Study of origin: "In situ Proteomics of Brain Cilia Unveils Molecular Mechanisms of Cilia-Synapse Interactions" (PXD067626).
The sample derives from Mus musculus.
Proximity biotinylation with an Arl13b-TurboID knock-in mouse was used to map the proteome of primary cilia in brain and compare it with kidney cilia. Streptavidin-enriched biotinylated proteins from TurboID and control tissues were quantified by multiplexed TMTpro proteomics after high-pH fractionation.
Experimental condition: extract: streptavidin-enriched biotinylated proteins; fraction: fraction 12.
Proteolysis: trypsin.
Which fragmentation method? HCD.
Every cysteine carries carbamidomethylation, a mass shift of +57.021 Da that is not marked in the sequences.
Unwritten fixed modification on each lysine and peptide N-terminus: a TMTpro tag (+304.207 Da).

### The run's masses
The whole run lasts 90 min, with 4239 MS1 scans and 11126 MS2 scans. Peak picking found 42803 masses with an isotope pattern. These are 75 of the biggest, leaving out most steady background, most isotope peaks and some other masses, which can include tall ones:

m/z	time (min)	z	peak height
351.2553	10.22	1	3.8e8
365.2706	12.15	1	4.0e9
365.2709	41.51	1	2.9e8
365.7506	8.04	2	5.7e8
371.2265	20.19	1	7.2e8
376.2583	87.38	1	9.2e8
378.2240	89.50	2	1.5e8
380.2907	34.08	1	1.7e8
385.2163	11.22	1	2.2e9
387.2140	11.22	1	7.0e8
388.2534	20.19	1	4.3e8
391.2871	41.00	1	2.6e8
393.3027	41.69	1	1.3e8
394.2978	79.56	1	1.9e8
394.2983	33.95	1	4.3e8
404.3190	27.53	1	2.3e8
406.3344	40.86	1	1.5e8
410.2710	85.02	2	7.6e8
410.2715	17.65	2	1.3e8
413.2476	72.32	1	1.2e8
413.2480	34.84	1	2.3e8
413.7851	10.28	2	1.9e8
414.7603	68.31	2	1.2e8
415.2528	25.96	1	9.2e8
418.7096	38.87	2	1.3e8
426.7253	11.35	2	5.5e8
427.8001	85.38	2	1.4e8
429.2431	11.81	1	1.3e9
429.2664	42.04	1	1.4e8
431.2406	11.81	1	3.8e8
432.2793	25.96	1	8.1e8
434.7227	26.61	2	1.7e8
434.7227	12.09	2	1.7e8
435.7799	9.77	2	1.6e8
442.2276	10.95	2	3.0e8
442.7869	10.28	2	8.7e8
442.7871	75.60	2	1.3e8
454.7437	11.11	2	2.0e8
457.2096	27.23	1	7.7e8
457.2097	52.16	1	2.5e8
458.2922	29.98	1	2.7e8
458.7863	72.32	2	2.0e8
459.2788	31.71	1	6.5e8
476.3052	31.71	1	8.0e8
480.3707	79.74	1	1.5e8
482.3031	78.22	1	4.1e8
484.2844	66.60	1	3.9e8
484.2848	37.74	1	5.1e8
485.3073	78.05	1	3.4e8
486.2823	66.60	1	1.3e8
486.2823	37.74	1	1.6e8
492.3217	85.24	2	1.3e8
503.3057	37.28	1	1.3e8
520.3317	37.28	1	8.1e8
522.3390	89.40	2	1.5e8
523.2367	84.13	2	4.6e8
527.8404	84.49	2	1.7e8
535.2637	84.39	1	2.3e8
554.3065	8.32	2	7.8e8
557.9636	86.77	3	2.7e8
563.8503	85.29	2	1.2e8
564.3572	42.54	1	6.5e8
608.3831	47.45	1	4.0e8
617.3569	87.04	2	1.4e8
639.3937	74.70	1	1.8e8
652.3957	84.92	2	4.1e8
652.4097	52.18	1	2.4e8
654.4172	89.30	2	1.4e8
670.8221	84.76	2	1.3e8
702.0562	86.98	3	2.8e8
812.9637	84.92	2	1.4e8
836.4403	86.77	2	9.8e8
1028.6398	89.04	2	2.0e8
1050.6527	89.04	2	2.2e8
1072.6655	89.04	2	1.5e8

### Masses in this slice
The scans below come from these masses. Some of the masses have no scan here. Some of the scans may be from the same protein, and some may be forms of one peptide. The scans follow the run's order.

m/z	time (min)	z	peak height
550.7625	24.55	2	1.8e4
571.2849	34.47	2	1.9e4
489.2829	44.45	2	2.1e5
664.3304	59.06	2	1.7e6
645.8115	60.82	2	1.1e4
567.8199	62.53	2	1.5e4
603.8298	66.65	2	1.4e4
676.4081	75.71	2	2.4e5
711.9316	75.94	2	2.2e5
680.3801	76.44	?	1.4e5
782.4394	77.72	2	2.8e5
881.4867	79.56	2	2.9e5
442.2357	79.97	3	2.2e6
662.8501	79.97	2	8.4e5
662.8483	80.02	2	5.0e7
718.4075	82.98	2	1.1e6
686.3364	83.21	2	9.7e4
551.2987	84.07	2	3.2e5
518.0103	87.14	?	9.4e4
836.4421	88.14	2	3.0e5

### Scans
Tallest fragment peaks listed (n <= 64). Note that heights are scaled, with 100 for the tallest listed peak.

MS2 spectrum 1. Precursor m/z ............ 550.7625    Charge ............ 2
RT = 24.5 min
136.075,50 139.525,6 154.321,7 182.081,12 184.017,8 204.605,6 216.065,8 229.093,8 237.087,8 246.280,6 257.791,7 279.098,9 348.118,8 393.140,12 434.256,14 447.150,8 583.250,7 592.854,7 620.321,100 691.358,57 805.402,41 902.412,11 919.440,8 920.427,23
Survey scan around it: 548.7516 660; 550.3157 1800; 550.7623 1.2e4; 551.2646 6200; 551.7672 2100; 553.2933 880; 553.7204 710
Plausible peptides:
* EDAANNY | secure, 98%
Identified fragments: 136.075 imm(Y) | 182.081 y1 | 229.093 internal NN | 279.098 y2-17 | 393.140 y3-17 | 434.256 b1 | 620.321 b3 | 691.358 b4 | 805.402 b5 | 902.412 b6-17 | 919.440 b6

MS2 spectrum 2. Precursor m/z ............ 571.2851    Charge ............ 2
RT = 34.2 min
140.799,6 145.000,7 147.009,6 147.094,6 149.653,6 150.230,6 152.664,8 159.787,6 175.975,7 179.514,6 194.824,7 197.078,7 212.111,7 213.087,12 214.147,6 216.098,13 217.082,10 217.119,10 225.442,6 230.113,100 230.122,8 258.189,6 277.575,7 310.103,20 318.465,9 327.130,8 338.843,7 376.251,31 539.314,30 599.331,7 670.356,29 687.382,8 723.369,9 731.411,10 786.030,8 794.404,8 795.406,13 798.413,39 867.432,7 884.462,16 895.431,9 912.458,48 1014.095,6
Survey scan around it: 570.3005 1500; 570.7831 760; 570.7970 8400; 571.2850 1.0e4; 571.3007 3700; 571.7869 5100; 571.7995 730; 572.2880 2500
Plausible peptides:
* AYMQNPN | probable, 95%
Identified fragments: 213.087 y2-17 | 230.113 y2 | 327.130 y3-17 | 376.251 b1 | 539.314 b2 | 670.356 b3 | 798.413 b4 | 884.462 a5 | 895.431 b5-17 | 912.458 b5

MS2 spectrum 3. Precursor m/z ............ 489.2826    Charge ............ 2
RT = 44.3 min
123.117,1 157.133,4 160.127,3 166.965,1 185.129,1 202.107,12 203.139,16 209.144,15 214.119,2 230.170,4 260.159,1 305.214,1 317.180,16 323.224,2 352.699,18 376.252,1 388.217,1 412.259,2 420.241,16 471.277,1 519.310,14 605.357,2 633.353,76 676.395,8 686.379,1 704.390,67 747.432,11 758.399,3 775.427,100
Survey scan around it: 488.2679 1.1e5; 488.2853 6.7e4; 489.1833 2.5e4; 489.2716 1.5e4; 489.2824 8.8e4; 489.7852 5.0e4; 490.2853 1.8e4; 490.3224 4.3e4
Plausible peptides:
* DVNAAIA | secure, 98%
Identified fragments: 185.129 y2-18 | 203.139 y2 | 214.119 internal VN | 305.214 whole tag | 420.241 b1 | 519.310 b2 | 605.357 a3 | 633.353 b3 | 676.395 a4 | 686.379 b4-18 | 704.390 b4 | 747.432 a5 | 758.399 b5-17 | 775.427 b5

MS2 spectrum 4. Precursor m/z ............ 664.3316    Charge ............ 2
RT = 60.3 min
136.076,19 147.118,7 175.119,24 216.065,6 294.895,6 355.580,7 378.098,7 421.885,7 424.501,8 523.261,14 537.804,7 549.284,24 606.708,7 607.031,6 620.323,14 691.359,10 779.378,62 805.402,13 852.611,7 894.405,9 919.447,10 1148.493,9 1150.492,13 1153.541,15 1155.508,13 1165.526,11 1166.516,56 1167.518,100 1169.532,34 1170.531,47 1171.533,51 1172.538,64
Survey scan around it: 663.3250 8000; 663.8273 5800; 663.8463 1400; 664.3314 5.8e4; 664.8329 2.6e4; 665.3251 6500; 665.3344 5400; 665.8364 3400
Relative to scan 1, the neutral mass is about 227.14 Da heavier. Shared peaks include that scan's b3, b4, b5 and b6.
Plausible peptides:
* EDAANNYAR | secure, 99%
Identified fragments: 136.076 imm(Y) | 175.119 y1 | 523.261 y4 | 549.284 b2 | 620.323 b3 | 691.359 b4 | 779.378 y7 | 805.402 b5 | 894.405 y8 | 919.447 b6 | 1153.541 b8

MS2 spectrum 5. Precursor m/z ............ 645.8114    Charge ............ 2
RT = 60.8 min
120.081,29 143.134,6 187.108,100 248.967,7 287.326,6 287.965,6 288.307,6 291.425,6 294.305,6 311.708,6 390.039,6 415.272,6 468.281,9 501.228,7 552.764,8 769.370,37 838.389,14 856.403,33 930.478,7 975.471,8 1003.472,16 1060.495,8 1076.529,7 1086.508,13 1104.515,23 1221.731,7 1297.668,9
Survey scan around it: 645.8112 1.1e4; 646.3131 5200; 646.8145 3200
Plausible peptides:
* YADDSFTPA | secure, 99%
Identified fragments: 120.081 imm(F) | 187.108 y2 | 468.281 b1 | 769.370 b4 | 838.389 b5-18 | 856.403 b5 | 975.471 a6 | 1003.472 b6 | 1076.529 a7 | 1086.508 b7-18 | 1104.515 b7

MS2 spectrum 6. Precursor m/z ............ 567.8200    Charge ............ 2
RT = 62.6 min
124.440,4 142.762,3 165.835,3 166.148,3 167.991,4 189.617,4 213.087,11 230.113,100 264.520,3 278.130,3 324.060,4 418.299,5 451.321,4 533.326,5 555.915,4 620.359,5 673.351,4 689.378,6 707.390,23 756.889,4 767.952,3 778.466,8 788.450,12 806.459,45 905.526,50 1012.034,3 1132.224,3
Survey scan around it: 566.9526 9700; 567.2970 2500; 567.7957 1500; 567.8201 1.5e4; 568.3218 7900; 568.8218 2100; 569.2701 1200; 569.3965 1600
Plausible peptides:
* LDSSVVPN | secure, 99%
Identified fragments: 213.087 y2-17 | 230.113 y2 | 418.299 b1 | 533.326 b2 | 620.359 b3 | 689.378 b4-18 | 707.390 b4 | 778.466 a5 | 788.450 b5-18 | 806.459 b5 | 905.526 b6

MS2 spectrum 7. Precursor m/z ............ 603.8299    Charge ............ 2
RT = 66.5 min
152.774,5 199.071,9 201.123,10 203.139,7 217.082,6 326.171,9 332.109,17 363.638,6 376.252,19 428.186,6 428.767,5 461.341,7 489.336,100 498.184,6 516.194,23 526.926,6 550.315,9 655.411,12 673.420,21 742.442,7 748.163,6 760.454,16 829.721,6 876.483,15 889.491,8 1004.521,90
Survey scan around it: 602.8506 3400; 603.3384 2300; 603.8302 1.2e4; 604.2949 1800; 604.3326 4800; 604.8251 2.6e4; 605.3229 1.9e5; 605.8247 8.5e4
Plausible peptides:
* ALPSSEDLA | secure, 99%
Identified fragments: 199.071 internal SE-18 | 203.139 y2 | 217.082 internal SE | 332.109 internal SED | 376.252 b1 | 461.341 a2 | 489.336 b2 | 516.194 internal PSSED | 655.411 b4-18 | 673.420 b4 | 742.442 b5-18 | 760.454 b5 | 889.491 b6 | 1004.521 b7

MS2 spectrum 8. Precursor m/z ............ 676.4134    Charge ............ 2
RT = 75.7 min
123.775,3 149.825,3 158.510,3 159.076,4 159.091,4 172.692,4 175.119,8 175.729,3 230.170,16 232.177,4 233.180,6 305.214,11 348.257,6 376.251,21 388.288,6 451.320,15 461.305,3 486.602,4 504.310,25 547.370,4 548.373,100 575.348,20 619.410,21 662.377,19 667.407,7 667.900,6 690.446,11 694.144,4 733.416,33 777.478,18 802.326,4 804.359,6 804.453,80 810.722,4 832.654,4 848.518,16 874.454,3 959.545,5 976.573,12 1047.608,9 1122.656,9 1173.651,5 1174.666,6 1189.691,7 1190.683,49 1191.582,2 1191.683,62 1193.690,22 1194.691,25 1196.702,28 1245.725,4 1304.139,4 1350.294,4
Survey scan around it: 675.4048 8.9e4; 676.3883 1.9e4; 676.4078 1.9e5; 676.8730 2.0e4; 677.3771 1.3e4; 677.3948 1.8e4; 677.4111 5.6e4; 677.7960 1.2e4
Plausible peptides:
* AQASAAPK | secure, 99%
Identified fragments: 159.076 internal AS | 305.214 whole tag | 348.257 a1 | 376.251 b1 | 451.320 y1 | 504.310 b2 | 548.373 y2 | 575.348 b3 | 619.410 y3 | 662.377 b4 | 667.407 prec-18^2 | 667.900 prec-17^2 | 690.446 y4 | 733.416 b5 | 777.478 y5 | 804.453 b6 | 848.518 y6 | 959.545 y7-17 | 976.573 y7

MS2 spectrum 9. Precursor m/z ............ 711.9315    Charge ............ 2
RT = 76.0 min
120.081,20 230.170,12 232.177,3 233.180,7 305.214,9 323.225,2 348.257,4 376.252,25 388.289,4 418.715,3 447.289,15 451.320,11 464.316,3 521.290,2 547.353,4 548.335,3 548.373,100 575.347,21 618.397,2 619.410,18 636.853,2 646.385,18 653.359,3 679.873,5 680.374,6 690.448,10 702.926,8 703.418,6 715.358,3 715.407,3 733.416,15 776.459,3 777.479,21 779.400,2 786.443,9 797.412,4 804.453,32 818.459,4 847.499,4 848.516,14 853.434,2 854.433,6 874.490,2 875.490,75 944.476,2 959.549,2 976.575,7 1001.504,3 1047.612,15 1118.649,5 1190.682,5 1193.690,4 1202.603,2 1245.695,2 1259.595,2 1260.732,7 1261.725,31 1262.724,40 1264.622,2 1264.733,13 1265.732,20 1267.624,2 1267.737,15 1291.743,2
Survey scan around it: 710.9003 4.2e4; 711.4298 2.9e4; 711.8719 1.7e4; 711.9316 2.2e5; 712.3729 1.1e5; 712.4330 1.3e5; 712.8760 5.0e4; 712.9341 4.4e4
Against scan 8, the neutral mass is about 71.04 Da heavier. Recurring here: scan 8's b1, y1, y2, y3, y4, y5, y6 and y7. Shifted by that mass: scan 8's b2 to 575.347 (b3 here), b3 to 646.385 (b4 here), b4 to 733.416 (b5 here), b5 to 804.453 (b6 here), b6 to 875.490 (b7 here).
Plausible peptides:
* AAQASAAPK | secure, 99%
Identified fragments: 305.214 whole tag | 348.257 a1 | 376.252 b1 | 447.289 b2 | 451.320 y1 | 547.353 a3 | 548.373 y2 | 575.347 b3 | 619.410 y3 | 646.385 b4 | 690.448 y4 | 702.926 prec-18^2 | 703.418 prec-17^2 | 715.407 b5-18 | 733.416 b5 | 776.459 a6 | 777.479 y5 | 786.443 b6-18 | 804.453 b6 | 847.499 a7 | 848.516 y6 | 875.490 b7 | 959.549 y7-17 | 976.575 y7 | 1047.612 y8

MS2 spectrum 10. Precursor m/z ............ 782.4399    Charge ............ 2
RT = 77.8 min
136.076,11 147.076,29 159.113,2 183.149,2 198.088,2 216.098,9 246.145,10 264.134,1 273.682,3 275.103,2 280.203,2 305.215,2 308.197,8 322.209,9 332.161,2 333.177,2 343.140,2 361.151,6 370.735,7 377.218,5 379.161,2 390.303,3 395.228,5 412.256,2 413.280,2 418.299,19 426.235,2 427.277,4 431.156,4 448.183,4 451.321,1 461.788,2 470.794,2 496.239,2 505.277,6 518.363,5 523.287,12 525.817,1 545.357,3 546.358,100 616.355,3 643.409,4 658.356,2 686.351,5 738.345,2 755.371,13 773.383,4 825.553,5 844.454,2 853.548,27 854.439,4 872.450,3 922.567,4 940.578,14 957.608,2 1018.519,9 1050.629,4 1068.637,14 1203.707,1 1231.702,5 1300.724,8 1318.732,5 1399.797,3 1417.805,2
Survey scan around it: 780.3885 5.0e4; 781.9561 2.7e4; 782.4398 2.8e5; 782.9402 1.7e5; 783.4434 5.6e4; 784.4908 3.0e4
Plausible peptides:
* LQPPLSQYSVQ | secure, 99%
Identified fragments: 136.076 imm(Y) | 147.076 y1 | 198.088 internal SQ-18 | 216.098 internal SQ | 246.145 y2 | 305.215 whole tag | 308.197 internal PPL | 333.177 y3 | 361.151 internal SQY-18 | 379.161 internal SQY | 390.303 a1 | 395.228 internal PPLS | 418.299 b1 | 426.235 internal PLSQ | 496.239 y4 | 518.363 a2 | 523.287 internal PPLSQ | 546.358 b2 | 643.409 b3 | 686.351 internal PPLSQY | 825.553 a5 | 853.548 b5 | 922.567 b6-18 | 940.578 b6 | 1018.519 y9 | 1050.629 b7-18 | 1068.637 b7 | 1203.707 a8 | 1231.702 b8 | 1300.724 b9-18 | 1318.732 b9 | 1399.797 b10-18 | 1417.805 b10

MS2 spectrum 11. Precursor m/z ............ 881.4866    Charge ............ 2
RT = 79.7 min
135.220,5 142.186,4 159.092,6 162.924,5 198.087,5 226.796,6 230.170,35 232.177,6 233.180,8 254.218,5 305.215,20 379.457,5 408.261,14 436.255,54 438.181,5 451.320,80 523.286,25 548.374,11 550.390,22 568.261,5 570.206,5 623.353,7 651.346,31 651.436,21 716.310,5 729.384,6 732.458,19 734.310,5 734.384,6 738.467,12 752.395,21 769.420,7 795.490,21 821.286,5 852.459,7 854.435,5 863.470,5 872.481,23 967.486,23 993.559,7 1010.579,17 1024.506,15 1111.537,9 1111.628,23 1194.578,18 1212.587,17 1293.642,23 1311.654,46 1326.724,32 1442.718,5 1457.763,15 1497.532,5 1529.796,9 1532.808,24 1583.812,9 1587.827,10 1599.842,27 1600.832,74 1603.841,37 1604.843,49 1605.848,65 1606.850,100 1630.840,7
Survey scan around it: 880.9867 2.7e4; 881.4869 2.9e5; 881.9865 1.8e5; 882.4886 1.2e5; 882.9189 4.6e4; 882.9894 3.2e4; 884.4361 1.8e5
Plausible peptides:
* MSQTQSGSTVK | secure, 99%
Identified fragments: 305.215 whole tag | 408.261 a1 | 436.255 b1 | 451.320 y1 | 523.286 b2 | 550.390 y2 | 623.353 a3 | 651.346 b3 | 651.436 y3 | 734.384 b4-18 | 738.467 y4 | 752.395 b4 | 795.490 y5 | 872.481 prec-18^2 | 967.486 b6 | 993.559 y7-17 | 1010.579 y7 | 1024.506 b7 | 1111.537 b8 | 1111.628 y8 | 1194.578 b9-18 | 1212.587 b9 | 1293.642 b10-18 | 1311.654 b10 | 1326.724 y10

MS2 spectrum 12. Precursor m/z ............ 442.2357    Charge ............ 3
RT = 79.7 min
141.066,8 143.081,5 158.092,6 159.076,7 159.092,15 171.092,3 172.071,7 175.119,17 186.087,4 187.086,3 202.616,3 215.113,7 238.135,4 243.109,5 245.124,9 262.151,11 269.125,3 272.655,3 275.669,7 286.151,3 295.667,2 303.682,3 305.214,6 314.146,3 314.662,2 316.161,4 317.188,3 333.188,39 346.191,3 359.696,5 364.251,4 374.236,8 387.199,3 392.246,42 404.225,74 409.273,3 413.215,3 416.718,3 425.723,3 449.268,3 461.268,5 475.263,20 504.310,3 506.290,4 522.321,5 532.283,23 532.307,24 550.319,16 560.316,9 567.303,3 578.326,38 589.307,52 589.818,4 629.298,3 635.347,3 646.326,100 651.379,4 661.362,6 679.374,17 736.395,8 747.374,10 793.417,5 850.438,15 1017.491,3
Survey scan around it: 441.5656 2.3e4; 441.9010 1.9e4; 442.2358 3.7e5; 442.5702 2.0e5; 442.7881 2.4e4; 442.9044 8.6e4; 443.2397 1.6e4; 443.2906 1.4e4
Plausible peptides:
* SWTGGGAAASR | secure, 99%
Identified fragments: 141.066 internal TG-18 | 143.081 internal AA | 158.092 y1-17 | 159.076 internal TG | 159.092 imm(W) | 172.071 internal GGG | 175.119 y1 | 186.087 internal GGA | 202.616 y4^2 | 238.135 y5^2 | 243.109 internal GGGA | 245.124 y2-17 | 262.151 y2 | 286.151 y7-18^2 | 305.214 whole tag | 314.662 y8-18^2 | 316.161 y3-17 | 333.188 y3 | 364.251 a1 | 387.199 y4-17 | 392.246 b1 | 404.225 y4 | 475.263 y5 | 532.283 y6 | 560.316 b2-18 | 578.326 b2 | 589.307 y7 | 629.298 y8-17 | 646.326 y8 | 651.379 a3 | 661.362 b3-18 | 679.374 b3 | 736.395 b4 | 747.374 y9 | 793.417 b5 | 850.438 b6

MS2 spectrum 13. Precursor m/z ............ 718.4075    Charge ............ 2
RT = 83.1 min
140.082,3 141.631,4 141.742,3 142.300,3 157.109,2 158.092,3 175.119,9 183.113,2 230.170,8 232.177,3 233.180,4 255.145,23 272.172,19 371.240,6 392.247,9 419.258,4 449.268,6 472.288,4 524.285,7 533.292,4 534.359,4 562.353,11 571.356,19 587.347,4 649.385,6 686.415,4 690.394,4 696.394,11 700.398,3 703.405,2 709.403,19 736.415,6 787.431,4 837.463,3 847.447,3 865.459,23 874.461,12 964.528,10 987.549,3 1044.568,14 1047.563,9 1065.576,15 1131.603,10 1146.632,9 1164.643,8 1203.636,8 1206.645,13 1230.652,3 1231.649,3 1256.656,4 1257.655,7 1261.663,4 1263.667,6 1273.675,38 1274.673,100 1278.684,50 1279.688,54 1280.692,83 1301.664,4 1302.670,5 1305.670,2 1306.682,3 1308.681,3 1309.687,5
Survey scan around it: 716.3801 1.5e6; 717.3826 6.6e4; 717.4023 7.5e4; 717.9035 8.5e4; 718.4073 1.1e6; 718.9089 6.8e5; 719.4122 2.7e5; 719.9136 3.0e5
Plausible peptides:
* SGISSEVTVPR | secure, 99%
Identified fragments: 157.109 y1-18 | 158.092 y1-17 | 175.119 y1 | 255.145 y2-17 | 272.172 y2 | 371.240 y3 | 392.247 b1 | 449.268 b2 | 472.288 y4 | 534.359 a3 | 562.353 b3 | 571.356 y5 | 649.385 b4 | 700.398 y6 | 709.403 prec-18^2 | 736.415 b5 | 787.431 y7 | 837.463 a6 | 847.447 b6-18 | 865.459 b6 | 874.461 y8 | 964.528 b7 | 987.549 y9 | 1044.568 y10 | 1047.563 b8-18 | 1065.576 b8 | 1146.632 b9-18 | 1164.643 b9

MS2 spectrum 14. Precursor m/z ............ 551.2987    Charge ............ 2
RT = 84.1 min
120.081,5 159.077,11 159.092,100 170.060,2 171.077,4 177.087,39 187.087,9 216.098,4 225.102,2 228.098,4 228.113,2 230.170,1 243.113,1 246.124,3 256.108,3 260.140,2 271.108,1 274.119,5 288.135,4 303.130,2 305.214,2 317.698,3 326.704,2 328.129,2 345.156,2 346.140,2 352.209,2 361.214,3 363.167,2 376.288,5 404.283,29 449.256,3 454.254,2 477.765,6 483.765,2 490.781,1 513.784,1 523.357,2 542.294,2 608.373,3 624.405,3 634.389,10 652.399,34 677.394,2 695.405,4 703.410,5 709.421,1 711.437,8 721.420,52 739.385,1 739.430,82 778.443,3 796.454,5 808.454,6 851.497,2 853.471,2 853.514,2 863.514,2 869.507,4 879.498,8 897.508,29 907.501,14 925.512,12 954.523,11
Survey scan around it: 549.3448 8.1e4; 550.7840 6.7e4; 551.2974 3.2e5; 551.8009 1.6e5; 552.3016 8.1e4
Plausible peptides:
* VFTSWTG | probable, 85%
* something unlisted | outside chance, 15%
Identified fragments: 120.081 imm(F) | 159.077 y2-18 | 159.092 imm(W) | 177.087 y2 | 246.124 internal SW-28 | 256.108 internal SW-18 | 260.140 internal WT-28 | 274.119 internal SW | 288.135 internal WT | 305.214 whole tag | 345.156 y3-18 | 363.167 y3 | 376.288 a1 | 404.283 b1 | 523.357 a2 | 542.294 prec-18^2 | 624.405 a3 | 634.389 b3-18 | 652.399 b3 | 711.437 a4 | 721.420 b4-18 | 739.430 b4 | 907.501 b5-18 | 925.512 b5

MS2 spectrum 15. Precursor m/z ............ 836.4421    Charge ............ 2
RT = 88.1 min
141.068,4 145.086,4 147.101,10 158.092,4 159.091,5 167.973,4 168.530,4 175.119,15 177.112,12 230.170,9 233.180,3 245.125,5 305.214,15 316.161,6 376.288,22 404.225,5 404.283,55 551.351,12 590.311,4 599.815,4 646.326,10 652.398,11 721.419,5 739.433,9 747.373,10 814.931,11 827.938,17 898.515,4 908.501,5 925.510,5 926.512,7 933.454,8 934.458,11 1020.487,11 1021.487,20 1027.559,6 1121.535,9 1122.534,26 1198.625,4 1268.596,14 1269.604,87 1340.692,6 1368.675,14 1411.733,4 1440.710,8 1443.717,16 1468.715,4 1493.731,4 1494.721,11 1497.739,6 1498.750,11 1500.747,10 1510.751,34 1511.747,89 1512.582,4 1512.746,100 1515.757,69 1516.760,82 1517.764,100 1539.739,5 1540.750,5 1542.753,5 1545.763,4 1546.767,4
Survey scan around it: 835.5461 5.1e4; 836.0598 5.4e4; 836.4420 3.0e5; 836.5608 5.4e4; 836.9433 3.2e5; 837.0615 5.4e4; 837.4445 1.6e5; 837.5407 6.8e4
Relative to scan 12, the neutral mass is about 347.18 Da heavier. Recurring here: scan 12's y1, y4, y8 and y9. Shifted by that mass: scan 12's b1 to 739.433 (b4 here), b2 to 925.510 (b5 here).
Plausible peptides:
* VFTSWTGGGAAASR | secure, 99%
Identified fragments: 158.092 y1-17 | 159.091 imm(W) | 175.119 y1 | 245.125 y2-17 | 305.214 whole tag | 316.161 y3-17 | 376.288 a1 | 404.225 y4 | 404.283 b1 | 551.351 b2 | 646.326 y8 | 652.398 b3 | 721.419 b4-18 | 739.433 b4 | 747.373 y9 | 925.510 b5 | 933.454 y10 | 1020.487 y11 | 1121.535 y12 | 1268.596 y13

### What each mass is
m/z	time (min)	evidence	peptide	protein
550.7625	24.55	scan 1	EDAANNY	Tuba1a (or a close relative)
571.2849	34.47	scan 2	AYMQNPN	Opa1
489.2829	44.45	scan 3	DVNAAIA	Tuba1a (or a close relative)
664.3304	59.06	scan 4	EDAANNYAR	Tuba1a (or a close relative)
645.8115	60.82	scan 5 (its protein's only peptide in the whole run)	YADDSFTPA	Rab3a (or a close relative) (rests on one peptide)
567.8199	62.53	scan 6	LDSSVVPN	Tnr
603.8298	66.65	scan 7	ALPSSEDLA	Opa1
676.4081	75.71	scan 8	AQASAAPK	Atp5f1b
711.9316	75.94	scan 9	AAQASAAPK	Atp5f1b
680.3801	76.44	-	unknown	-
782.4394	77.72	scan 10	LQPPLSQYSVQ	Tnr
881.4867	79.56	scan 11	MSQTQSGSTVK	Protease 1 (P15636) of Achromobacter lyticus, a contaminant
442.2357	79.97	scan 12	SWTGGGAAASR	Protease 1 (P15636) of Achromobacter lyticus, a contaminant
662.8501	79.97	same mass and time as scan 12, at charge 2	SWTGGGAAASR	Protease 1 (P15636) of Achromobacter lyticus, a contaminant
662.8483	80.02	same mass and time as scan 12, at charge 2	SWTGGGAAASR	Protease 1 (P15636) of Achromobacter lyticus, a contaminant
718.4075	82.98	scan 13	SGISSEVTVPR	Tnr
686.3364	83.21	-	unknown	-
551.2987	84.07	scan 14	VFTSWTG	Protease 1 (P15636) of Achromobacter lyticus, a contaminant
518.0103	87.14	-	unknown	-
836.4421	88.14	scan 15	VFTSWTGGGAAASR	Protease 1 (P15636) of Achromobacter lyticus, a contaminant

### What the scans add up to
- Scans 1, 3 and 4: 3 peptides of Tubulin alpha-1A chain (Tuba1a, P68369). These scans cover residues 97-105 and 327-333 of its 451 residues. Each could also come from a close relative.
- Scans 2 and 7: 2 peptides of Dynamin-like GTPase OPA1, mitochondrial (Opa1, P58281). These scans cover residues 155-163 and 424-430 of its 960 residues.
- Scans 6, 10 and 13: 3 peptides of Tenascin-R (Tnr, Q8BYI9). These scans cover residues 552-562, 724-734 and 906-913 of its 1358 residues.
- Scans 8 and 9: 2 peptides of ATP synthase F(1) complex catalytic subunit beta, mitochondrial (Atp5f1b, P56480). These scans cover residues 47-55 of its 529 residues.
- Scans 11, 12, 14 and 15: 4 peptides of Protease 1 (P15636, Achromobacter lyticus), a common contaminant. These scans cover residues 301-311 and 435-448 of its 653 residues.